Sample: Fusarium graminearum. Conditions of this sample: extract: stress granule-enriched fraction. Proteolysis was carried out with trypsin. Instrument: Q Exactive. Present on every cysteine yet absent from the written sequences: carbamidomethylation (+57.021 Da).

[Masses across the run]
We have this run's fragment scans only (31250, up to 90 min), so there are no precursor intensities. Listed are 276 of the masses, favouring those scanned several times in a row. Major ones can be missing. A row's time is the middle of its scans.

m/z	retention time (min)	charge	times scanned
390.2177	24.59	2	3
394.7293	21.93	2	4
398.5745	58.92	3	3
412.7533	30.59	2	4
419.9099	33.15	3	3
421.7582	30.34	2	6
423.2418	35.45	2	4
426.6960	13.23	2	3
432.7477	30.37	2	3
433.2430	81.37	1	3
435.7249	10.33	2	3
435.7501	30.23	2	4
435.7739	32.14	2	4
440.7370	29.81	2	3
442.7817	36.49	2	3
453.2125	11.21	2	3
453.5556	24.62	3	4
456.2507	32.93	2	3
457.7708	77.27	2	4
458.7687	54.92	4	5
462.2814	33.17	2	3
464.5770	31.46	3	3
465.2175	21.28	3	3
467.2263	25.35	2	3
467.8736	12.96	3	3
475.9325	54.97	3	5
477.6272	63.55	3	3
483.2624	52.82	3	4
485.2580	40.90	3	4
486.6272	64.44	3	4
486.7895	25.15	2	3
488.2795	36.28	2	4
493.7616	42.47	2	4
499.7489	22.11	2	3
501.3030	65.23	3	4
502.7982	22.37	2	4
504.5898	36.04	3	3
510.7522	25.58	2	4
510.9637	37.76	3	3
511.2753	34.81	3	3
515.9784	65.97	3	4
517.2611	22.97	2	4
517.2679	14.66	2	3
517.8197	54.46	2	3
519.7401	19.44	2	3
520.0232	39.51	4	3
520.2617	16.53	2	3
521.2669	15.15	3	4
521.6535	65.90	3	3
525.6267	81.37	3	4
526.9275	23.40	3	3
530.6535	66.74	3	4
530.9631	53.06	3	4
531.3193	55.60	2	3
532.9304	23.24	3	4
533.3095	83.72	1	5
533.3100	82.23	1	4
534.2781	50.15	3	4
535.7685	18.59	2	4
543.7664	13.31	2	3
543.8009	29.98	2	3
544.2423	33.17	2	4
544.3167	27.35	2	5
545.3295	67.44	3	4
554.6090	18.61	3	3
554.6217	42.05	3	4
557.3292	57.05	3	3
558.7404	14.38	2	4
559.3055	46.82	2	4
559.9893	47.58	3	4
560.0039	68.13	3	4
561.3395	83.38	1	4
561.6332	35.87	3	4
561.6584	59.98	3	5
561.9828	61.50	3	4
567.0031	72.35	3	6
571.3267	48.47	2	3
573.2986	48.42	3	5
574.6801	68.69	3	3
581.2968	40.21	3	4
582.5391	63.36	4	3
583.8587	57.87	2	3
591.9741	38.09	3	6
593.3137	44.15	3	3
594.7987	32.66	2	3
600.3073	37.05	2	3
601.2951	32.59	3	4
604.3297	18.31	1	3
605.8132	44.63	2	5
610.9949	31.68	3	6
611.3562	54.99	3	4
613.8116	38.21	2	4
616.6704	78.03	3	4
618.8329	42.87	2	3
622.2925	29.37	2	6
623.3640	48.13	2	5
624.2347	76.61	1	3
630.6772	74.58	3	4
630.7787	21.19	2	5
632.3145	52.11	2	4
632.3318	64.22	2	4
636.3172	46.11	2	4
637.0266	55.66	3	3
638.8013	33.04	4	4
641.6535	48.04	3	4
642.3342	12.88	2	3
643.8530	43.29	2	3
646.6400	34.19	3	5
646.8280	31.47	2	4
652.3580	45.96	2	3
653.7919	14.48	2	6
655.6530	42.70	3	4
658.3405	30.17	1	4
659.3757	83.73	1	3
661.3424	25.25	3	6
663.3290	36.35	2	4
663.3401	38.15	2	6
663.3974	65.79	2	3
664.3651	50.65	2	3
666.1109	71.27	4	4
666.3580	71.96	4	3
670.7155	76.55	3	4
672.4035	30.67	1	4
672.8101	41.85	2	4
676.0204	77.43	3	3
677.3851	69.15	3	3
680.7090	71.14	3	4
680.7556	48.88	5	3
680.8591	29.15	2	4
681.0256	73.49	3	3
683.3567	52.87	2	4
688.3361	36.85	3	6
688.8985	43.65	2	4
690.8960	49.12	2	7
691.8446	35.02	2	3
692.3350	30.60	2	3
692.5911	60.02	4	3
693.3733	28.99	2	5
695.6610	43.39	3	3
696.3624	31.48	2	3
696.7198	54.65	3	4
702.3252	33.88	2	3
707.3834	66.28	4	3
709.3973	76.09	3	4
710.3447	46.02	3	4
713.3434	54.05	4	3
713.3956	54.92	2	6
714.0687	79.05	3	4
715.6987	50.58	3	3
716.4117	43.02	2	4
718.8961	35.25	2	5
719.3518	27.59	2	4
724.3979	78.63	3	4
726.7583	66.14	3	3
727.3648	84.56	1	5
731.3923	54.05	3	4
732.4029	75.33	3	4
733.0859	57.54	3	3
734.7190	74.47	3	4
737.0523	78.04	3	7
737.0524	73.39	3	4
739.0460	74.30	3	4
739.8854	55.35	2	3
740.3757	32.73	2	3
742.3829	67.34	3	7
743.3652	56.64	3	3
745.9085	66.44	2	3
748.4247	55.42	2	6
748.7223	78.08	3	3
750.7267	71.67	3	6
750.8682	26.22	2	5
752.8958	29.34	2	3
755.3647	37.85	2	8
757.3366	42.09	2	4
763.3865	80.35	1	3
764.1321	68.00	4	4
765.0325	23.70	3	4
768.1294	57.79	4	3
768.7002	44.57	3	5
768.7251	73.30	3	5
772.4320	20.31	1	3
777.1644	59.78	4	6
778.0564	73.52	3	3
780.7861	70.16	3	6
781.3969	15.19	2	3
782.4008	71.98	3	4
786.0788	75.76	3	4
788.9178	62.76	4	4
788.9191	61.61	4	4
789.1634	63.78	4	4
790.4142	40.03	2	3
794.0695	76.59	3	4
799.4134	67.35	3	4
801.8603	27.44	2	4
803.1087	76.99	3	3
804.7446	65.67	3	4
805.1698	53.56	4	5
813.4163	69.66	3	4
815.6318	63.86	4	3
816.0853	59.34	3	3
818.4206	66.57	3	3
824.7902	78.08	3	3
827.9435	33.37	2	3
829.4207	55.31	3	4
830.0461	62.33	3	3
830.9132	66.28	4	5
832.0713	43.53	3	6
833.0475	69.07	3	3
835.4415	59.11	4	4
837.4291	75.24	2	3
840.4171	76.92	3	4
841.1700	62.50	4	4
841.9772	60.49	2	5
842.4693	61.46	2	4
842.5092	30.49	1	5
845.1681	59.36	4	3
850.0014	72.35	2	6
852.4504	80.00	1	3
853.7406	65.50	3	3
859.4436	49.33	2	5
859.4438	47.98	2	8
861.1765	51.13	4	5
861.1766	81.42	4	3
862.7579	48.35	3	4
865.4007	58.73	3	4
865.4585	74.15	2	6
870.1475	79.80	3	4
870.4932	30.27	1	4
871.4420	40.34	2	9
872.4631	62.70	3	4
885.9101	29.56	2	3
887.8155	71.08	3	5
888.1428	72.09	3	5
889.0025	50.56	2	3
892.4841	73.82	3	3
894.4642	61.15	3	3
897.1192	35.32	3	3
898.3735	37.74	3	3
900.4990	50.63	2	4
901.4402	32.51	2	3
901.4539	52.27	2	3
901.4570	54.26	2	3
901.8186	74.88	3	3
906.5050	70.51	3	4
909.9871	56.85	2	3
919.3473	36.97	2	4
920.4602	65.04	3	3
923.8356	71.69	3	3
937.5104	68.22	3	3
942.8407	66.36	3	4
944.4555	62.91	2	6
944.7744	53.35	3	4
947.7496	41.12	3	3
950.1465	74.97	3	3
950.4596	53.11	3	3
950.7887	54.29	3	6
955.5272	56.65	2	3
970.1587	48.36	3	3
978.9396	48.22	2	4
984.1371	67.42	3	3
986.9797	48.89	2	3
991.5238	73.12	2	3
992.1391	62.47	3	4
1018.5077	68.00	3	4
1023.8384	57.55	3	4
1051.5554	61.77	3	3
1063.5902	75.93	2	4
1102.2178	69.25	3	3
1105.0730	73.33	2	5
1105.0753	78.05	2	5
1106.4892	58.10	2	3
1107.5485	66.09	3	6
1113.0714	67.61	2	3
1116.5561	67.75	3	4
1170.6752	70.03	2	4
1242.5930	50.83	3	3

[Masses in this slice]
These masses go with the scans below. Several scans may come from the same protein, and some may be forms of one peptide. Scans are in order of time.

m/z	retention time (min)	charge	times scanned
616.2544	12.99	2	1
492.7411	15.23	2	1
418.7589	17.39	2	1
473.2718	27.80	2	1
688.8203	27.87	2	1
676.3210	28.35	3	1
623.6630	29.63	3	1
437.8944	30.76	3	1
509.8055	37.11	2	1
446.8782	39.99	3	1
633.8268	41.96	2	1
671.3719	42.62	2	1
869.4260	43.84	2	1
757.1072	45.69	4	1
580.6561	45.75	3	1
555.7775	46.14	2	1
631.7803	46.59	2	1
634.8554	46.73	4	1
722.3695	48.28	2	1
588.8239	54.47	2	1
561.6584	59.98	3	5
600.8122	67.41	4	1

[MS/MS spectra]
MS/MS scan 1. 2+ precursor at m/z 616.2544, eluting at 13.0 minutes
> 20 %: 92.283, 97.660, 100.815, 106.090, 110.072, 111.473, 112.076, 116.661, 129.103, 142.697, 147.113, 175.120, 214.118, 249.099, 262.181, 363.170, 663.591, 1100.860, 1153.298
Fragment ions: none
Top candidate: unidentified

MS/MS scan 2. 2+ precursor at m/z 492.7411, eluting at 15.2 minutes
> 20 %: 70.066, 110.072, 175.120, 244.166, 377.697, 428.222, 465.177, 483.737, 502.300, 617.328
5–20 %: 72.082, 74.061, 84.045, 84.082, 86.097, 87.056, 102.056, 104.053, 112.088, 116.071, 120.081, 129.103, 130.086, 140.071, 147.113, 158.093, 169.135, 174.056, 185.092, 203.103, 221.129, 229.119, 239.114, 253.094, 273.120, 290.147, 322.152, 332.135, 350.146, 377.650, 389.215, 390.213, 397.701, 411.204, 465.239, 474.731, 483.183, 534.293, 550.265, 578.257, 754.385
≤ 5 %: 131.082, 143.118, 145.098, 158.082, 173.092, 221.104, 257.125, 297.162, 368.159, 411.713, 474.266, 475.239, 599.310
Fragment ions: [(175.120, "y1"), (290.147, "y2"), (389.215, "y3"), (502.300, "y4"), (617.328, "y5"), (754.385, "y6"), (377.697, "y6²⁺"), (428.222, "y7²⁺"), (368.159, "b3"), (483.183, "b4"), (158.093, "y1-NH3"), (273.120, "y2-NH3"), (599.310, "y5-H2O"), (350.146, "b3-H2O"), (465.177, "b4-H2O"), (578.257, "b5-H2O"), (102.056, "a1"), (203.103, "a2"), (483.737, "parent-H2O²⁺"), (221.104, "internal TH-H2O"), (229.119, "internal DL"), (239.114, "internal TH"), (253.094, "internal HD"), (72.082, "imm(V)"), (74.061, "imm(T)"), (84.045, "imm(E-H2O)"), (86.097, "imm(L/I)"), (110.072, "imm(H)"), (112.088, "imm(R-NH3)")]
Top candidate: ETHDLVDR
Posterior probability: 99%
Source protein: phosphoadenylyl-sulfate reductase (thioredoxin) (FG08528.1, V6RS91, Gibberella zeae)

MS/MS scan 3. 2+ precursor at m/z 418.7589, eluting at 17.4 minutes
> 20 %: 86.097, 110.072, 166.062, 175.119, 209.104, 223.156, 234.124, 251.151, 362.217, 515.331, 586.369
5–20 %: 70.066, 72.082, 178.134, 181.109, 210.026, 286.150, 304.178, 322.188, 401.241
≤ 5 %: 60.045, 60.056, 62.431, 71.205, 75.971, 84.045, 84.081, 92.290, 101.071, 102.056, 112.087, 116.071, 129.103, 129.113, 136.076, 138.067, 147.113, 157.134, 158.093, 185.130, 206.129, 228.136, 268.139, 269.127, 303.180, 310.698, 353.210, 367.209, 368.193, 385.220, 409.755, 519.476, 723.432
Fragment ions: [(175.119, "y1"), (303.180, "y2"), (515.331, "y4"), (586.369, "y5"), (723.432, "y6"), (362.217, "y6²⁺"), (251.151, "b2"), (322.188, "b3"), (158.093, "y1-NH3"), (286.150, "y2-NH3"), (385.220, "y3-NH3"), (304.178, "b3-H2O"), (223.156, "a2"), (409.755, "parent-H2O²⁺"), (157.134, "internal AI-CO"), (181.109, "internal HA-CO"), (185.130, "internal AI"), (209.104, "internal HA"), (228.136, "internal VQ"), (72.082, "imm(V)"), (84.045, "imm(Q-NH3)"), (86.097, "imm(L/I)"), (101.071, "imm(Q)"), (110.072, "imm(H)"), (112.087, "imm(R-NH3)"), (129.113, "imm(R)")]
Top candidate: LHAIVQR
Posterior probability: 98%
Source protein: Oxidoreductase (FUG_LOCUS511796, A0A4U9EPK0, Gibberella zeae)

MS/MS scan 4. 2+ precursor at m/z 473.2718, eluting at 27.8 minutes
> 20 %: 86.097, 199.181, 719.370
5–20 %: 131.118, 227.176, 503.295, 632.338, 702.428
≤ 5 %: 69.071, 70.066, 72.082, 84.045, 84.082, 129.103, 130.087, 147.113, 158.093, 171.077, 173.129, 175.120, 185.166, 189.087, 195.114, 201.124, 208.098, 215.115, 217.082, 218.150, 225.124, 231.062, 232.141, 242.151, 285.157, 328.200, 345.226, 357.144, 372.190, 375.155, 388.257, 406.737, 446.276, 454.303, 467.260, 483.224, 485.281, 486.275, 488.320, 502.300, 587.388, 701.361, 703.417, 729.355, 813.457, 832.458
Fragment ions: [(175.120, "y1"), (232.141, "y2"), (345.226, "y3"), (446.276, "y4"), (503.295, "y5"), (632.338, "y6"), (719.370, "y7"), (832.458, "y8"), (227.176, "b2"), (158.093, "y1-NH3"), (215.115, "y2-NH3"), (328.200, "y3-NH3"), (485.281, "y5-H2O"), (701.361, "y7-H2O"), (199.181, "a2"), (173.129, "internal IS-CO"), (189.087, "internal SE-CO"), (201.124, "internal IS"), (217.082, "internal SE"), (375.155, "internal SEGT"), (84.045, "imm(E-H2O)"), (86.097, "imm(L/I)")]
Top candidate: LISEGTLGR
Posterior probability: 99%
Source protein: Oxidoreductase (FUG_LOCUS511796, A0A4U9EPK0, Gibberella zeae)

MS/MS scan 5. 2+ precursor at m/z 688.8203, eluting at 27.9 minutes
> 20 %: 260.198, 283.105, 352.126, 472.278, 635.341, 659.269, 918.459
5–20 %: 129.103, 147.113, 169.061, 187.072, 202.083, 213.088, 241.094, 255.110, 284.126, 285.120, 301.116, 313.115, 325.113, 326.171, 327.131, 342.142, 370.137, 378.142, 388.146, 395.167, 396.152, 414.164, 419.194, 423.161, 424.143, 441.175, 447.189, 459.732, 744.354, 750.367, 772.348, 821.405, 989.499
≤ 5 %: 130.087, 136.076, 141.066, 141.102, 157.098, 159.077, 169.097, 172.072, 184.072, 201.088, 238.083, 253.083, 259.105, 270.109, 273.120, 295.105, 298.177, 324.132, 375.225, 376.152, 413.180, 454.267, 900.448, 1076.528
Fragment ions: [(147.113, "y1"), (260.198, "y2"), (375.225, "y3"), (472.278, "y4"), (635.341, "y5"), (750.367, "y6"), (821.405, "y7"), (918.459, "y8"), (459.732, "y8²⁺"), (989.499, "y9"), (1076.528, "y10"), (187.072, "b2"), (301.116, "b3"), (388.146, "b4"), (129.103, "y1-H2O"), (130.087, "y1-NH3"), (454.267, "y4-H2O"), (900.448, "y8-H2O"), (169.061, "b2-H2O"), (283.105, "b3-H2O"), (370.137, "b4-H2O"), (441.175, "b5-H2O"), (159.077, "a2"), (273.120, "a3"), (141.102, "internal AP-CO"), (169.097, "internal AP"), (172.072, "internal GN"), (184.072, "internal NS-H2O"), (202.083, "internal NS"), (213.088, "internal PD"), (241.094, "internal GNS-H2O"), (259.105, "internal GNS"), (284.126, "internal PAD"), (326.171, "internal PDI"), (376.152, "internal DYP"), (447.189, "internal PADY"), (659.269, "internal PADYPD"), (136.076, "imm(Y)")]
Top candidate: EGNSAPADYPDIK
Posterior probability: 99%
Source protein: Oxidoreductase (FUG_LOCUS511796, A0A4U9EPK0, Gibberella zeae)

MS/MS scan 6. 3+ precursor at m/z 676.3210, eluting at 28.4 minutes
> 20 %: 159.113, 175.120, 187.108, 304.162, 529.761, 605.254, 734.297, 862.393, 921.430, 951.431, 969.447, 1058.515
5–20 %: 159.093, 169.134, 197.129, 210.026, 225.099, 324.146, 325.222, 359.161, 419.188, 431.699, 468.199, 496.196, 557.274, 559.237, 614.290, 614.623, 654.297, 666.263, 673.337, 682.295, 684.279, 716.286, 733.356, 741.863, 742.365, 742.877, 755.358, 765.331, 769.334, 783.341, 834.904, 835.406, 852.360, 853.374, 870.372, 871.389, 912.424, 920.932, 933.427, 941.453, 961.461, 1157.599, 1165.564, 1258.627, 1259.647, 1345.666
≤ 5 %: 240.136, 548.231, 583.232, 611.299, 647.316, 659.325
Fragment ions: [(175.120, "y1"), (304.162, "y2"), (419.188, "y3"), (548.231, "y4"), (605.254, "y5"), (734.297, "y6"), (862.393, "y7"), (431.699, "y7²⁺"), (961.461, "y8"), (1058.515, "y9"), (529.761, "y9²⁺"), (1258.627, "y11"), (1345.666, "y12"), (673.337, "y12²⁺"), (741.863, "y13²⁺"), (834.904, "y14²⁺"), (920.932, "y16²⁺"), (614.290, "y16³⁺"), (647.316, "y17³⁺"), (187.108, "b2"), (359.161, "b4"), (682.295, "b6"), (769.334, "b7"), (870.372, "b8"), (969.447, "b9"), (1165.564, "b11"), (716.286, "y6-H2O"), (733.356, "y13-NH3²⁺"), (912.424, "y16-NH3²⁺"), (852.360, "b8-H2O"), (951.431, "b9-H2O"), (159.113, "a2"), (654.297, "a6"), (941.453, "a9"), (169.134, "internal VP-CO"), (197.129, "internal VP"), (225.099, "internal HS"), (324.146, "internal WH"), (325.222, "internal PVK"), (496.196, "internal GDWH"), (159.093, "imm(W)"), (742.365, "y13²⁺ isotope"), (835.406, "y14²⁺ isotope")]
Top candidate: SVGDWHSTVPVKEGEDER
Posterior probability: 99%
Source protein: phosphoadenylyl-sulfate reductase (thioredoxin) (FG08528.1, V6RS91, Gibberella zeae)

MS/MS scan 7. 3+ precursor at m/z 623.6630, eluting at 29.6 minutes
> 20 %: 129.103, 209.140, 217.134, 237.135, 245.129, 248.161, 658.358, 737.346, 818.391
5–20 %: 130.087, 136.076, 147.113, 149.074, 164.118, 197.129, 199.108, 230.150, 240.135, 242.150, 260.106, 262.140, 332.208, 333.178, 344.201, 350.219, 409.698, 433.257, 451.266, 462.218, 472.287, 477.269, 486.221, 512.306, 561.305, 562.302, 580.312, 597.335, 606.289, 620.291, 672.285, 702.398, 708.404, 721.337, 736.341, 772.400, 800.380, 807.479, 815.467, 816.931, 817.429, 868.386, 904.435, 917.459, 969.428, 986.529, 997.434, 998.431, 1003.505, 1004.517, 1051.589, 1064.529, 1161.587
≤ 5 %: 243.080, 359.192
Fragment ions: [(147.113, "y1"), (262.140, "y2"), (333.178, "y3"), (462.218, "y4"), (620.291, "y6"), (721.337, "y7"), (818.391, "y8"), (409.698, "y8²⁺"), (917.459, "y9"), (1064.529, "y10"), (1161.587, "y11"), (816.931, "y15²⁺"), (237.135, "b2"), (350.219, "b3"), (451.266, "b4"), (580.312, "b5"), (708.404, "b6"), (1051.589, "b9"), (129.103, "y1-H2O"), (130.087, "y1-NH3"), (800.380, "y8-H2O"), (332.208, "b3-H2O"), (433.257, "b4-H2O"), (217.134, "b4-H2O²⁺"), (562.302, "b5-H2O"), (209.140, "a2"), (197.129, "internal VP"), (199.108, "internal PT"), (245.129, "internal PF"), (359.192, "internal TEK"), (486.221, "internal PTSAE"), (817.429, "y15²⁺ isotope")]
Top candidate: HVLTEKPFVPTSAEADK
Posterior probability: 99%
Source protein: Oxidoreductase (FUG_LOCUS511796, A0A4U9EPK0, Gibberella zeae)

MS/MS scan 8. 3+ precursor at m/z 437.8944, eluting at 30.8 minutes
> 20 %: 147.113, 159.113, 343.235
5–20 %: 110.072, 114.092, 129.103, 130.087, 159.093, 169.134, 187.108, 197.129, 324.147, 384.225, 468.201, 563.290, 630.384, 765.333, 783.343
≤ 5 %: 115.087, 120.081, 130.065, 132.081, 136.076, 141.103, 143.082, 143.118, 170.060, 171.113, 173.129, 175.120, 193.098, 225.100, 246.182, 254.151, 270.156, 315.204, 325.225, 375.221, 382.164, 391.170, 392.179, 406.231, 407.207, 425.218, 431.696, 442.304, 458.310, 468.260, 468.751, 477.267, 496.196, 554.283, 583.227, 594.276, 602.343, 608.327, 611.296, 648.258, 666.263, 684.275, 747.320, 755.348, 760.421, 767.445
Against scan 6, the neutral mass is about 715.28 Da lighter. The peaks in common include that scan's b2. Shifted by that mass, divided by the ion's charge: that scan's y7 to 147.113 (y1 here), y8 to 246.182 (y2 here), y9 to 343.235 (y3 here), y12 to 630.384 (y6 here), y13²⁺ to 384.225 (y7²⁺ here).
Fragment ions: [(147.113, "y1"), (246.182, "y2"), (343.235, "y3"), (442.304, "y4"), (630.384, "y6"), (767.445, "y7"), (384.225, "y7²⁺"), (477.267, "y8²⁺"), (563.290, "y10²⁺"), (187.108, "b2"), (129.103, "y1-H2O"), (130.087, "y1-NH3"), (325.225, "y3-H2O"), (375.221, "y7-H2O²⁺"), (468.260, "y8-H2O²⁺"), (468.751, "y8-NH3²⁺"), (554.283, "y10-H2O²⁺"), (159.113, "a2"), (169.134, "internal VP-CO"), (197.129, "internal VP"), (225.100, "internal HS"), (324.147, "internal WH"), (425.218, "internal HSTV"), (496.196, "internal GDWH"), (110.072, "imm(H)"), (159.093, "imm(W)")]
Top candidate: SVGDWHSTVPVK
Posterior probability: 99%
Source protein: phosphoadenylyl-sulfate reductase (thioredoxin) (FG08528.1, V6RS91, Gibberella zeae)

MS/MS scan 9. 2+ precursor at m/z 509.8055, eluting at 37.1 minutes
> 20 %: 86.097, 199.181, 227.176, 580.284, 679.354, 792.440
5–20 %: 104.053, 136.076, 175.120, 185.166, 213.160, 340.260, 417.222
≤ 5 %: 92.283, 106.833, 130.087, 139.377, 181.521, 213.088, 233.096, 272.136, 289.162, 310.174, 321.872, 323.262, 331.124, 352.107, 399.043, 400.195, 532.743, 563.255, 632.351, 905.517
Fragment ions: [(175.120, "y1"), (289.162, "y2"), (417.222, "y3"), (580.284, "y4"), (679.354, "y5"), (792.440, "y6"), (905.517, "y7"), (227.176, "b2"), (340.260, "b3"), (272.136, "y2-NH3"), (400.195, "y3-NH3"), (563.255, "y4-NH3"), (199.181, "a2"), (185.166, "internal IV-CO"), (213.160, "internal IV"), (86.097, "imm(L/I)"), (136.076, "imm(Y)")]
Top candidate: LLIVYQNR
Posterior probability: 99%
Source protein: Oxidoreductase (FUG_LOCUS511796, A0A4U9EPK0, Gibberella zeae)

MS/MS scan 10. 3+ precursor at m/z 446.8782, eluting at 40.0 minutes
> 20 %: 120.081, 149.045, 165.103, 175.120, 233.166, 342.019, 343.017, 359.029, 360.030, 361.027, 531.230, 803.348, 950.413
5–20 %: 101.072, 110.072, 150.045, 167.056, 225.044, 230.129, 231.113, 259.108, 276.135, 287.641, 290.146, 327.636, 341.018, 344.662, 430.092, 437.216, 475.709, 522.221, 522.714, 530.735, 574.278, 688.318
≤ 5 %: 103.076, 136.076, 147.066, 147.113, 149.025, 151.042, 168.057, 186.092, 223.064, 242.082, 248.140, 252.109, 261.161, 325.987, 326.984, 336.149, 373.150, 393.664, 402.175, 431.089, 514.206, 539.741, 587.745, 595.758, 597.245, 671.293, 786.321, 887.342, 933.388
Fragment ions: [(175.120, "y1"), (290.146, "y2"), (437.216, "y3"), (574.278, "y4"), (287.641, "y4²⁺"), (688.318, "y5"), (344.662, "y5²⁺"), (803.348, "y6"), (402.175, "y6²⁺"), (950.413, "y7"), (475.709, "y7²⁺"), (539.741, "y8²⁺"), (261.161, "b2"), (671.293, "y5-NH3"), (336.149, "y5-NH3²⁺"), (786.321, "y6-NH3"), (393.664, "y6-NH3²⁺"), (933.388, "y7-NH3"), (530.735, "y8-H2O²⁺"), (531.230, "y8-NH3²⁺"), (233.166, "a2"), (248.140, "internal FQ-CO"), (252.109, "internal NH"), (276.135, "internal FQ"), (514.206, "internal FDNH"), (101.072, "imm(Q)"), (110.072, "imm(H)"), (120.081, "imm(F)")]
Top candidate: IFQFDNHFDR
Posterior probability: 99%
Source protein: Oxidoreductase (FUG_LOCUS511796, A0A4U9EPK0, Gibberella zeae)

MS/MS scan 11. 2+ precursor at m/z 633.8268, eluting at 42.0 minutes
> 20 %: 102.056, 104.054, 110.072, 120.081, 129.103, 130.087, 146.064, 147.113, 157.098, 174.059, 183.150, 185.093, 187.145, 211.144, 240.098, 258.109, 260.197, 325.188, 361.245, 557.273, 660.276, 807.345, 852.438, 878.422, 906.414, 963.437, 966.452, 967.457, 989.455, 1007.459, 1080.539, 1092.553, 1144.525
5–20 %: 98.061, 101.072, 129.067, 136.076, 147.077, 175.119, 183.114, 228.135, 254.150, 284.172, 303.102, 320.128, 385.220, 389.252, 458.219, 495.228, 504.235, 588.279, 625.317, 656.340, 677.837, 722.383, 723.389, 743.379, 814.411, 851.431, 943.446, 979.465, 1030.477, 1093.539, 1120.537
Fragment ions: [(147.113, "y1"), (260.197, "y2"), (361.245, "y3"), (458.219, "b3"), (660.276, "b5"), (807.345, "b6"), (906.414, "b7"), (1007.459, "b8"), (504.235, "b8²⁺"), (1120.537, "b9"), (129.103, "y1-H2O"), (130.087, "y1-NH3"), (989.455, "b8-H2O"), (495.228, "b8-H2O²⁺"), (878.422, "a7"), (979.465, "a8"), (1092.553, "a9"), (625.317, "parent-NH3²⁺"), (120.081, "imm(F)")]
Top candidate: RWDSDFVTLK
Posterior probability: 99%
Source protein: Oxidoreductase (FUG_LOCUS511796, A0A4U9EPK0, Gibberella zeae)
Likely interfering peptide: SPLDEFADTLR, charge 2, m/z 632.31; its peaks: y1 175.119, b2 185.093, y3 389.252, y6 722.383, y7 851.431, y8 966.452

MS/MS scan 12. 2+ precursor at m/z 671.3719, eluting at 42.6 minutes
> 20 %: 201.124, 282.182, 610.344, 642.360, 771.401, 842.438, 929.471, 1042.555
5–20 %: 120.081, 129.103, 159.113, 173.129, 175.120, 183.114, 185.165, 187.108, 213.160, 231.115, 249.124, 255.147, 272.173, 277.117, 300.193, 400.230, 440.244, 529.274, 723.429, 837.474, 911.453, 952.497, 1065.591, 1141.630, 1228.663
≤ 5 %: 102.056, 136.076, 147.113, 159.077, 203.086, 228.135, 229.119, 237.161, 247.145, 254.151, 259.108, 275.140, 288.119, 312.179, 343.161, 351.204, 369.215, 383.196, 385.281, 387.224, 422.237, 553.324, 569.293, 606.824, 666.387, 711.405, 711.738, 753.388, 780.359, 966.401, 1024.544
Fragment ions: [(175.120, "y1"), (272.173, "y2"), (400.230, "y3"), (529.274, "y4"), (642.360, "y5"), (771.401, "y6"), (842.438, "y7"), (929.471, "y8"), (1042.555, "y9"), (1141.630, "y10"), (1228.663, "y11"), (201.124, "b2"), (300.193, "b3"), (255.147, "y2-NH3"), (753.388, "y6-H2O"), (911.453, "y8-H2O"), (1024.544, "y9-H2O"), (183.114, "b2-H2O"), (282.182, "b3-H2O"), (173.129, "a2"), (159.077, "internal SA"), (159.113, "internal SV-CO"), (185.165, "internal VL-CO"), (187.108, "internal SV"), (213.160, "internal VL"), (288.119, "internal SAE"), (387.224, "internal SVLS"), (102.056, "imm(E)")]
Top candidate: ISVLSAELEQPR
Posterior probability: 99%
Source protein: Oxidoreductase (FUG_LOCUS511796, A0A4U9EPK0, Gibberella zeae)

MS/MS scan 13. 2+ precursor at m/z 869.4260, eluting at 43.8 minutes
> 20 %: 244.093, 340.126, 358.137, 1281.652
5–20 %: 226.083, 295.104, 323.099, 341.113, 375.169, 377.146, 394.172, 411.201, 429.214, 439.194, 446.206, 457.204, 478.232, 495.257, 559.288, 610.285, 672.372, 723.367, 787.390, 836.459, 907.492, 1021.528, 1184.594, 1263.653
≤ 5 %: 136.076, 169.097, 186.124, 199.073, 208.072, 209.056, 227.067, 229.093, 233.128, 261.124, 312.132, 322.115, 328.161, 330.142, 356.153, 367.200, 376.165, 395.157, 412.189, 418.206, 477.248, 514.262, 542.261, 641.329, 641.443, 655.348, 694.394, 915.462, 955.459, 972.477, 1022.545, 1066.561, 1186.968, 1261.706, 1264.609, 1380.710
Fragment ions: [(367.200, "y3"), (495.257, "y4"), (610.285, "y5"), (723.367, "y6"), (836.459, "y7"), (907.492, "y8"), (1021.528, "y9"), (1184.594, "y10"), (1281.652, "y11"), (641.329, "y11²⁺"), (1380.710, "y12"), (244.093, "b2"), (358.137, "b3"), (457.204, "b4"), (477.248, "y4-H2O"), (478.232, "y4-NH3"), (1263.653, "y11-H2O"), (1264.609, "y11-NH3"), (226.083, "b2-H2O"), (227.067, "b2-NH3"), (340.126, "b3-H2O"), (341.113, "b3-NH3"), (439.194, "b4-H2O"), (330.142, "a3"), (229.093, "internal NN"), (233.128, "internal PY-CO"), (261.124, "internal PY"), (328.161, "internal NNV"), (375.169, "internal PYN"), (446.206, "internal PYNA"), (559.288, "internal PYNAL"), (672.372, "internal PYNALL"), (136.076, "imm(Y)")]
Top candidate: ENNVPYNALLDQGYK
Posterior probability: 99%
Source protein: phosphoadenylyl-sulfate reductase (thioredoxin) (FG08528.1, V6RS91, Gibberella zeae)

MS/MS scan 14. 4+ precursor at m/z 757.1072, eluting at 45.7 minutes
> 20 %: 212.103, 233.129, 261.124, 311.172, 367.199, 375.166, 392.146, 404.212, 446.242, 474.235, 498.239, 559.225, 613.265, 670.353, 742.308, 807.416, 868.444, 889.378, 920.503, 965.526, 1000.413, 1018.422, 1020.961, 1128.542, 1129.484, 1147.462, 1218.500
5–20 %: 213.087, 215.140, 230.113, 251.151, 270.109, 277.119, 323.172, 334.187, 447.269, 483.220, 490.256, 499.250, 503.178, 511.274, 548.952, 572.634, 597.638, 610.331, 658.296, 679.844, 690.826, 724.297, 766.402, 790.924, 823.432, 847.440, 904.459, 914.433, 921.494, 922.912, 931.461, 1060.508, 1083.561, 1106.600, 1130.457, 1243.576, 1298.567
Fragment ions: [(367.199, "y3"), (498.239, "y4"), (613.265, "y5"), (742.308, "y6"), (889.378, "y7"), (1018.422, "y8"), (1147.462, "y9"), (1218.500, "y10"), (261.124, "b2"), (375.166, "b3"), (474.235, "b4"), (670.353, "b6"), (807.416, "b7"), (404.212, "b7²⁺"), (920.503, "b8"), (1083.561, "b9"), (847.440, "b15²⁺"), (904.459, "b16²⁺"), (724.297, "y6-H2O"), (1000.413, "y8-H2O"), (931.461, "b17-NH3²⁺"), (1060.508, "b19-NH3²⁺"), (233.129, "a2"), (446.242, "a4"), (212.103, "internal PN"), (213.087, "internal PD"), (251.151, "internal HI"), (270.109, "internal PDG"), (277.119, "internal EF"), (311.172, "internal PNV"), (334.187, "internal PVH"), (392.146, "internal FED"), (447.269, "internal PVHI"), (483.220, "internal PDGVN"), (610.331, "internal PVHIY")]
Top candidate: YPNVPVHIYKPDGVNNAEEFEDMYGK
Posterior probability: 99%
Source protein: phosphoadenylyl-sulfate reductase (thioredoxin) (FG08528.1, V6RS91, Gibberella zeae)

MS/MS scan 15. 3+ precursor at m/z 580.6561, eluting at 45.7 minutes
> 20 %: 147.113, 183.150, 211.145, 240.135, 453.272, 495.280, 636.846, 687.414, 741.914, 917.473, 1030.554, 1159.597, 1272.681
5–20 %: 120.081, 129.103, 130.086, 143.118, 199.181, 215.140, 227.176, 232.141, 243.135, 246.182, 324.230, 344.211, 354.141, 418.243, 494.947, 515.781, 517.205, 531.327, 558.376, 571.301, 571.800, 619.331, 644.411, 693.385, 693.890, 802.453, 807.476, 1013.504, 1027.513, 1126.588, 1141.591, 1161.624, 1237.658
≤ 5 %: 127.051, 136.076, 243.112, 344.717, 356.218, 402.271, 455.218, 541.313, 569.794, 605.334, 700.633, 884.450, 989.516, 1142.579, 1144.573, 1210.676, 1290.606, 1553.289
Fragment ions: [(147.113, "y1"), (246.182, "y2"), (402.271, "y4"), (558.376, "y5"), (687.414, "y6"), (344.211, "y6²⁺"), (917.473, "y8"), (1030.554, "y9"), (515.781, "y9²⁺"), (1159.597, "y10"), (1272.681, "y11"), (636.846, "y11²⁺"), (693.385, "y12²⁺"), (741.914, "y13²⁺"), (494.947, "y13³⁺"), (129.103, "y1-H2O"), (130.086, "y1-NH3"), (1141.591, "y10-H2O"), (1142.579, "y10-NH3"), (571.301, "y10-H2O²⁺"), (127.051, "b2-H2O"), (240.135, "b3-H2O"), (183.150, "internal IP-CO"), (199.181, "internal II-CO"), (211.145, "internal IP"), (215.140, "internal IE-CO"), (227.176, "internal II"), (243.135, "internal IE"), (324.230, "internal IPI"), (356.218, "internal IIE"), (453.272, "internal PIIE"), (571.800, "y10-H2O²⁺ isotope"), (693.890, "y12²⁺ isotope")]
Top candidate: GSIPIIEIDDERGVVK
Posterior probability: 99%
Source protein: phosphoadenylyl-sulfate reductase (thioredoxin) (FG08528.1, V6RS91, Gibberella zeae)

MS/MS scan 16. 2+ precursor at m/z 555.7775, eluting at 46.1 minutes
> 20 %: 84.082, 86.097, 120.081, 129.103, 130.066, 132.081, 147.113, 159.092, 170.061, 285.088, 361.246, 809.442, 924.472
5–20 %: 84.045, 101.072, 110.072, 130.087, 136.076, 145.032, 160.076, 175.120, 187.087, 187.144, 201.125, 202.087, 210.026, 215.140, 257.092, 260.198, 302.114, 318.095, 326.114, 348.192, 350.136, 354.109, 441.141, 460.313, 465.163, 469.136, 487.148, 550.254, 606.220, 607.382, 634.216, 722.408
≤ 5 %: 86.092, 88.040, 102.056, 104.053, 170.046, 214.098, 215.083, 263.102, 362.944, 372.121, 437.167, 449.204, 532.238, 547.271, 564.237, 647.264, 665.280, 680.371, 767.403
Compared with scan 11, the neutral mass is about 156.10 Da lighter. Recurring here: scan 11's y1, y2 and y3. Moved by the same mass: scan 11's b3 to 302.114 (b2 here).
Fragment ions: [(147.113, "y1"), (260.198, "y2"), (361.246, "y3"), (460.313, "y4"), (607.382, "y5"), (722.408, "y6"), (809.442, "y7"), (924.472, "y8"), (302.114, "b2"), (129.103, "y1-H2O"), (130.087, "y1-NH3"), (547.271, "parent-NH3²⁺"), (187.144, "internal TL-CO"), (201.125, "internal VT"), (215.140, "internal TL"), (263.102, "internal DF"), (318.095, "internal DSD"), (348.192, "internal FVT"), (350.136, "internal SDF"), (449.204, "internal SDFV"), (465.163, "internal DSDF"), (84.082, "imm(K-NH3)"), (86.097, "imm(L/I)"), (88.040, "imm(D)"), (120.081, "imm(F)"), (159.092, "imm(W)")]
Top candidate: WDSDFVTLK
Posterior probability: 99%
Source protein: Oxidoreductase (FUG_LOCUS511796, A0A4U9EPK0, Gibberella zeae)

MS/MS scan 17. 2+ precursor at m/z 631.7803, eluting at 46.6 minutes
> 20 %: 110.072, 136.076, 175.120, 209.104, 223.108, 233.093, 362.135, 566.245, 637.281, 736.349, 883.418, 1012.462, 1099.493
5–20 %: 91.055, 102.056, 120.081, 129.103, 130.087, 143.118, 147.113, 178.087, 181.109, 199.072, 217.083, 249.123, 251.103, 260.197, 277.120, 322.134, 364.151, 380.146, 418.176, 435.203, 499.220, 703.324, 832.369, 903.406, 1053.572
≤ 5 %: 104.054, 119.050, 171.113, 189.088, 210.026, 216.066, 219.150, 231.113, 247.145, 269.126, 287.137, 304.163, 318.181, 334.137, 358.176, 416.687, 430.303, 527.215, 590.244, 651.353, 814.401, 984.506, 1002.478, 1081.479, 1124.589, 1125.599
Fragment ions: [(175.120, "y1"), (304.163, "y2"), (435.203, "y3"), (566.245, "y4"), (637.281, "y5"), (736.349, "y6"), (883.418, "y7"), (1012.462, "y8"), (1099.493, "y9"), (251.103, "b2"), (380.146, "b3"), (527.215, "b4"), (287.137, "y2-NH3"), (418.176, "y3-NH3"), (1081.479, "y9-H2O"), (233.093, "b2-H2O"), (362.135, "b3-H2O"), (223.108, "a2"), (499.220, "a4"), (143.118, "internal VA-CO"), (171.113, "internal VA"), (189.088, "internal SE-CO"), (199.072, "internal SE-H2O"), (217.083, "internal SE"), (219.150, "internal FV-CO"), (247.145, "internal FV"), (249.123, "internal EF-CO"), (277.120, "internal EF"), (318.181, "internal FVA"), (364.151, "internal SEF"), (102.056, "imm(E)"), (104.054, "imm(M)"), (120.081, "imm(F)"), (136.076, "imm(Y)")]
Top candidate: YSEFVAMMER
Posterior probability: 99%
Source protein: phosphoadenylyl-sulfate reductase (thioredoxin) (FG08528.1, V6RS91, Gibberella zeae)

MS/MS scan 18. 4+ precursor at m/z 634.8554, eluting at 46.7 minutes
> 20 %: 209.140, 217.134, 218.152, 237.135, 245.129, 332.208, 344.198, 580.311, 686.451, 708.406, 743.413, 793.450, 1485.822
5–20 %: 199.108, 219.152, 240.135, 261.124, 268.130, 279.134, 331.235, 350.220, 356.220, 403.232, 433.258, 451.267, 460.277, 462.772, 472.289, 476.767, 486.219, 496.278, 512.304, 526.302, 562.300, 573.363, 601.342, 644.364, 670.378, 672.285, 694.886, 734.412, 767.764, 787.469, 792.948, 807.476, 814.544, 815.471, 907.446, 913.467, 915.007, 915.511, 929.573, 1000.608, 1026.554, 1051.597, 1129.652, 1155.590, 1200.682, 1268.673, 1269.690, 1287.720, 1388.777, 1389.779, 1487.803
Relative to scan 7, this peptide measures about 667.43 Da heavier. Recurring here: scan 7's b2, b3, b4, b5, b6 and b9. Shifted by that mass: that scan's y1 to 814.544 (y7 here), y2 to 929.573 (y8 here), y3 to 1000.608 (y9 here), y4 to 1129.652 (y10 here), y6 to 1287.720 (y12 here).
Fragment ions: [(218.152, "y2"), (331.235, "y3"), (460.277, "y4"), (573.363, "y5"), (686.451, "y6"), (814.544, "y7"), (929.573, "y8"), (1000.608, "y9"), (1129.652, "y10"), (1200.682, "y11"), (1287.720, "y12"), (644.364, "y12²⁺"), (1388.777, "y13"), (694.886, "y13²⁺"), (1485.822, "y14"), (743.413, "y14²⁺"), (792.948, "y15²⁺"), (915.007, "y17²⁺"), (237.135, "b2"), (350.220, "b3"), (451.267, "b4"), (580.311, "b5"), (708.406, "b6"), (403.232, "b7²⁺"), (476.767, "b8²⁺"), (1051.597, "b9"), (526.302, "b9²⁺"), (734.412, "y14-H2O²⁺"), (332.208, "b3-H2O"), (433.258, "b4-H2O"), (217.134, "b4-H2O²⁺"), (562.300, "b5-H2O"), (209.140, "a2"), (199.108, "internal PT"), (245.129, "internal PF"), (344.198, "internal PFV"), (356.220, "internal LIE"), (486.219, "internal PTSAE"), (793.450, "y15²⁺ isotope"), (915.511, "y17²⁺ isotope"), (1389.779, "y13 isotope")]
Top candidate: HVLTEKPFVPTSAEADKLIEIAK
Posterior probability: 99%
Source protein: Oxidoreductase (FUG_LOCUS511796, A0A4U9EPK0, Gibberella zeae)

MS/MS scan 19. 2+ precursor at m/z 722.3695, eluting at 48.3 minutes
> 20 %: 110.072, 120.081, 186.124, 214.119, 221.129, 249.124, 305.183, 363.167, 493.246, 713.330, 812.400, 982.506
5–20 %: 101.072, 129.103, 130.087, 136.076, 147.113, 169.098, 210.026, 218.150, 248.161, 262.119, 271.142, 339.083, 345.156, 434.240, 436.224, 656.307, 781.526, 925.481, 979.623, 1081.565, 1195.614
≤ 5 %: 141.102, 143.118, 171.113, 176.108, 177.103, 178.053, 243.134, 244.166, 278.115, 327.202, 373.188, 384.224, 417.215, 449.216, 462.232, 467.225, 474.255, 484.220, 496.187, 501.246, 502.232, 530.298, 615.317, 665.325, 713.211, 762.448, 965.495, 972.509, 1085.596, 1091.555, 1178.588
Fragment ions: [(147.113, "y1"), (218.150, "y2"), (305.183, "y3"), (436.224, "y4"), (493.246, "y5"), (656.307, "y6"), (713.330, "y7"), (812.400, "y8"), (925.481, "y9"), (982.506, "y10"), (1081.565, "y11"), (1195.614, "y12"), (249.124, "b2"), (363.167, "b3"), (462.232, "b4"), (129.103, "y1-H2O"), (130.087, "y1-NH3"), (1178.588, "y12-NH3"), (345.156, "b3-H2O"), (501.246, "b5-H2O"), (502.232, "b5-NH3"), (615.317, "b6-NH3"), (221.129, "a2"), (434.240, "a4"), (143.118, "internal GI-CO"), (171.113, "internal GI"), (186.124, "internal NV-CO"), (214.119, "internal NV"), (262.119, "internal FN"), (271.142, "internal NVG"), (278.115, "internal GYG"), (327.202, "internal GIVG"), (384.224, "internal NVGI"), (120.081, "imm(F)"), (136.076, "imm(Y)")]
Top candidate: TFNVGIVGYGMSAK
Posterior probability: 99%
Source protein: Oxidoreductase (FUG_LOCUS511796, A0A4U9EPK0, Gibberella zeae)

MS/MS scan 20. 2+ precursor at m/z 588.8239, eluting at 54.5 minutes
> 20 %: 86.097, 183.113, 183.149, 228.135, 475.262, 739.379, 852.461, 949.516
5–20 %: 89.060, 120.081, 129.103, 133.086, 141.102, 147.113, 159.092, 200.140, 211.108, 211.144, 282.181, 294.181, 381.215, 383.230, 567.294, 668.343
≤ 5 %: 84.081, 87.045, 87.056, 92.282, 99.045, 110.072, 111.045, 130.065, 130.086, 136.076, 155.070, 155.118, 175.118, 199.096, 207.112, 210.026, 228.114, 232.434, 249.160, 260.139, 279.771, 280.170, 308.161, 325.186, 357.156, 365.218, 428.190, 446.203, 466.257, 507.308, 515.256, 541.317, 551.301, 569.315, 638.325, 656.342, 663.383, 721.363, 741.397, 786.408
Fragment ions: [(147.113, "y1"), (294.181, "y2"), (381.215, "y3"), (567.294, "y4"), (668.343, "y5"), (739.379, "y6"), (852.461, "y7"), (949.516, "y8"), (475.262, "y8²⁺"), (228.135, "b2"), (325.186, "b3"), (129.103, "y1-H2O"), (130.086, "y1-NH3"), (721.363, "y6-H2O"), (466.257, "y8-H2O²⁺"), (211.108, "b2-NH3"), (308.161, "b3-NH3"), (200.140, "a2"), (183.149, "internal PL-CO"), (211.144, "internal PL"), (282.181, "internal PLA"), (383.230, "internal PLAT"), (446.203, "internal ATWS"), (656.342, "internal PLATWS"), (84.081, "imm(K-NH3)"), (86.097, "imm(L/I)"), (87.056, "imm(N)"), (120.081, "imm(F)"), (159.092, "imm(W)")]
Top candidate: INPLATWSFK
Posterior probability: 99%
Source protein: phosphoadenylyl-sulfate reductase (thioredoxin) (FG08528.1, V6RS91, Gibberella zeae)

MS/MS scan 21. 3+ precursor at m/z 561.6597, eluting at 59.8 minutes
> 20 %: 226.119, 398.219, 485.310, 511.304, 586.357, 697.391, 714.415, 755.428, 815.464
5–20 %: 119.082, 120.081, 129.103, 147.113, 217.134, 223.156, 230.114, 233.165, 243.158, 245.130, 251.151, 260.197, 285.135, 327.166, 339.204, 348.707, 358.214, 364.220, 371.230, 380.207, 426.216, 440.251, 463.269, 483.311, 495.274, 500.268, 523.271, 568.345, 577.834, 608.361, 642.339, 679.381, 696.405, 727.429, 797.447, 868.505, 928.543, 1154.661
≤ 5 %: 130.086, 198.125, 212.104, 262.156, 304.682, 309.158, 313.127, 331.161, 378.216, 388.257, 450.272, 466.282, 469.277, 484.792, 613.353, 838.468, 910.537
Fragment ions: [(147.113, "y1"), (260.197, "y2"), (388.257, "y3"), (485.310, "y4"), (243.158, "y4²⁺"), (586.357, "y5"), (714.415, "y6"), (815.464, "y7"), (928.543, "y8"), (398.219, "b3"), (511.304, "b4"), (608.361, "b5"), (304.682, "b5²⁺"), (755.428, "b6"), (378.216, "b6²⁺"), (868.505, "b7"), (129.103, "y1-H2O"), (130.086, "y1-NH3"), (371.230, "y3-NH3"), (568.345, "y5-H2O"), (696.405, "y6-H2O"), (697.391, "y6-NH3"), (348.707, "y6-H2O²⁺"), (797.447, "y7-H2O"), (910.537, "y8-H2O"), (1154.661, "y10-H2O"), (577.834, "y10-H2O²⁺"), (380.207, "b3-H2O"), (233.165, "a2"), (483.311, "a4"), (727.429, "a6"), (198.125, "internal PQ-CO"), (212.104, "internal TQ-H2O"), (217.134, "internal PF-CO"), (223.156, "internal HI-CO"), (226.119, "internal PQ"), (230.114, "internal TQ"), (245.130, "internal PF"), (251.151, "internal HI"), (285.135, "internal FH"), (309.158, "internal QTP-H2O"), (327.166, "internal QTP"), (331.161, "internal TQT"), (339.204, "internal PQL"), (358.214, "internal IPF"), (440.251, "internal TPQL"), (495.274, "internal FHIP"), (120.081, "imm(F)")]
Top candidate: IFHIPFLTQTPQLK
Posterior probability: 99%
Source protein: Oxidoreductase (FUG_LOCUS511796, A0A4U9EPK0, Gibberella zeae)

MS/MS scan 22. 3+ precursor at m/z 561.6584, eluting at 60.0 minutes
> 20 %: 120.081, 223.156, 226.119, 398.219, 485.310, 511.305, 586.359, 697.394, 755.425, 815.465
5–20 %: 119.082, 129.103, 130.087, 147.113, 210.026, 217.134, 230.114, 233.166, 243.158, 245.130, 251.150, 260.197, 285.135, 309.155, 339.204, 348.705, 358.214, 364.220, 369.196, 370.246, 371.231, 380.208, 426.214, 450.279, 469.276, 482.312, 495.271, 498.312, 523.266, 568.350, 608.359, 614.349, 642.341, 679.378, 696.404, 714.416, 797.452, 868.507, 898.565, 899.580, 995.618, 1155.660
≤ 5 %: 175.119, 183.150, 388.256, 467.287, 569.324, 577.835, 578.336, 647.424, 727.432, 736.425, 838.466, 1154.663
The same precursor as scan 21 and at about the same time. Recurring here: that scan's y1, y2, y3, y4, y4²⁺, y5, y6 and y7.
Fragment ions: [(147.113, "y1"), (260.197, "y2"), (388.256, "y3"), (485.310, "y4"), (243.158, "y4²⁺"), (586.359, "y5"), (714.416, "y6"), (815.465, "y7"), (398.219, "b3"), (511.305, "b4"), (608.359, "b5"), (755.425, "b6"), (868.507, "b7"), (129.103, "y1-H2O"), (130.087, "y1-NH3"), (370.246, "y3-H2O"), (371.231, "y3-NH3"), (568.350, "y5-H2O"), (696.404, "y6-H2O"), (697.394, "y6-NH3"), (348.705, "y6-H2O²⁺"), (797.452, "y7-H2O"), (1154.663, "y10-H2O"), (577.835, "y10-H2O²⁺"), (380.208, "b3-H2O"), (233.166, "a2"), (727.432, "a6"), (217.134, "internal PF-CO"), (223.156, "internal HI-CO"), (226.119, "internal PQ"), (230.114, "internal TQ"), (245.130, "internal PF"), (251.150, "internal HI"), (285.135, "internal FH"), (339.204, "internal PQL"), (358.214, "internal IPF"), (495.271, "internal FHIP"), (120.081, "imm(F)"), (578.336, "y10-H2O²⁺ isotope"), (1155.660, "y10-H2O isotope")]
Top candidate: IFHIPFLTQTPQLK
Posterior probability: 99%
Source protein: Oxidoreductase (FUG_LOCUS511796, A0A4U9EPK0, Gibberella zeae)

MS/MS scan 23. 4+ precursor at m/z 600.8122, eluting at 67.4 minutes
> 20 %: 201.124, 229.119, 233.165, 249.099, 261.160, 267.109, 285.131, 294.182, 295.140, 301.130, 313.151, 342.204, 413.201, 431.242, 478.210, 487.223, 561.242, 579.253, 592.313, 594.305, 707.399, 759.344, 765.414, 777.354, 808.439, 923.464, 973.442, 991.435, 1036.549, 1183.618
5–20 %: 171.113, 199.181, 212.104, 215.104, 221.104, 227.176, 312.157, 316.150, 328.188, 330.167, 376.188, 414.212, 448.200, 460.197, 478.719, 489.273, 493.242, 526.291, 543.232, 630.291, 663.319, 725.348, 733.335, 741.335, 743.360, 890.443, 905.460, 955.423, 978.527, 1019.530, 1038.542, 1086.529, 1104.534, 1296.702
Fragment ions: [(294.182, "y2"), (431.242, "y3"), (594.305, "y4"), (808.439, "y6"), (923.464, "y7"), (1036.549, "y8"), (1183.618, "y9"), (592.313, "y9²⁺"), (1296.702, "y10"), (267.109, "b2"), (478.210, "b4"), (579.253, "b5"), (777.354, "b7"), (1104.534, "b10"), (414.212, "y3-NH3"), (905.460, "y7-H2O"), (1019.530, "y8-NH3"), (249.099, "b2-H2O"), (460.197, "b4-H2O"), (561.242, "b5-H2O"), (759.344, "b7-H2O"), (973.442, "b9-H2O"), (487.223, "b9-H2O²⁺"), (1086.529, "b10-H2O"), (199.181, "internal LI-CO"), (201.124, "internal TV"), (212.104, "internal PN"), (215.104, "internal VD"), (227.176, "internal LI"), (229.119, "internal DL"), (233.165, "internal IF-CO"), (261.160, "internal IF"), (295.140, "internal PNT-H2O"), (301.130, "internal YH"), (312.157, "internal LDT-H2O"), (313.151, "internal PNT"), (316.150, "internal TVD"), (328.188, "internal VDL"), (330.167, "internal LDT"), (342.204, "internal DLI"), (376.188, "internal FLD"), (448.200, "internal YHF"), (489.273, "internal DLIF"), (526.291, "internal PTVDL")]
Top candidate: EHPNTPTVDLIFLDTLYHFK
Posterior probability: 99%
Source protein: phosphoadenylyl-sulfate reductase (thioredoxin) (FG08528.1, V6RS91, Gibberella zeae)

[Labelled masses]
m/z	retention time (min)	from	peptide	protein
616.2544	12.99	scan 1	unknown	-
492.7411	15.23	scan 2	ETHDLVDR	phosphoadenylyl-sulfate reductase (thioredoxin) (V6RS91)
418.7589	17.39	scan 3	LHAIVQR	Oxidoreductase (A0A4U9EPK0)
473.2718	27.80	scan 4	LISEGTLGR	Oxidoreductase (A0A4U9EPK0)
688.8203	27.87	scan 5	EGNSAPADYPDIK	Oxidoreductase (A0A4U9EPK0)
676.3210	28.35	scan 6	SVGDWHSTVPVKEGEDER	phosphoadenylyl-sulfate reductase (thioredoxin) (V6RS91)
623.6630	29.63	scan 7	HVLTEKPFVPTSAEADK	Oxidoreductase (A0A4U9EPK0)
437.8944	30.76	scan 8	SVGDWHSTVPVK	phosphoadenylyl-sulfate reductase (thioredoxin) (V6RS91)
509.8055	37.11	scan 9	LLIVYQNR	Oxidoreductase (A0A4U9EPK0)
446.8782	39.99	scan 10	IFQFDNHFDR	Oxidoreductase (A0A4U9EPK0)
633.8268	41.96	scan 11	RWDSDFVTLK	Oxidoreductase (A0A4U9EPK0)
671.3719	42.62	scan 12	ISVLSAELEQPR	Oxidoreductase (A0A4U9EPK0)
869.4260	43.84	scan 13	ENNVPYNALLDQGYK	phosphoadenylyl-sulfate reductase (thioredoxin) (V6RS91)
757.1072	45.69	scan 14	YPNVPVHIYKPDGVNNAEEFEDMYGK	phosphoadenylyl-sulfate reductase (thioredoxin) (V6RS91)
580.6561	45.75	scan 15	GSIPIIEIDDERGVVK	phosphoadenylyl-sulfate reductase (thioredoxin) (V6RS91)
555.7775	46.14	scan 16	WDSDFVTLK	Oxidoreductase (A0A4U9EPK0)
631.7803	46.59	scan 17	YSEFVAMMER	phosphoadenylyl-sulfate reductase (thioredoxin) (V6RS91)
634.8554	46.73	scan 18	HVLTEKPFVPTSAEADKLIEIAK	Oxidoreductase (A0A4U9EPK0)
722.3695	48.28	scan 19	TFNVGIVGYGMSAK	Oxidoreductase (A0A4U9EPK0)
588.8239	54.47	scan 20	INPLATWSFK	phosphoadenylyl-sulfate reductase (thioredoxin) (V6RS91)
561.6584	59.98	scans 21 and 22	IFHIPFLTQTPQLK	Oxidoreductase (A0A4U9EPK0)
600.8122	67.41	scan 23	EHPNTPTVDLIFLDTLYHFK	phosphoadenylyl-sulfate reductase (thioredoxin) (V6RS91)

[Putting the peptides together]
- Scans 2, 6, 8, 13, 14, 15, 17, 20 and 23: 9 peptides of phosphoadenylyl-sulfate reductase (thioredoxin) (FG08528.1, V6RS91, Gibberella zeae). These scans cover residues 101-128, 133-158, 202-227, 235-267 and 288-297 of its 316 residues.
- Scans 3, 4, 5, 7, 9, 10, 11, 12, 16, 18, 19, 21 and 22: 12 peptides of Oxidoreductase (FUG_LOCUS511796, A0A4U9EPK0, Gibberella zeae). These scans cover residues 5-39, 43-55, 94-116, 121-138, 140-158 and 237-248 of its 362 residues.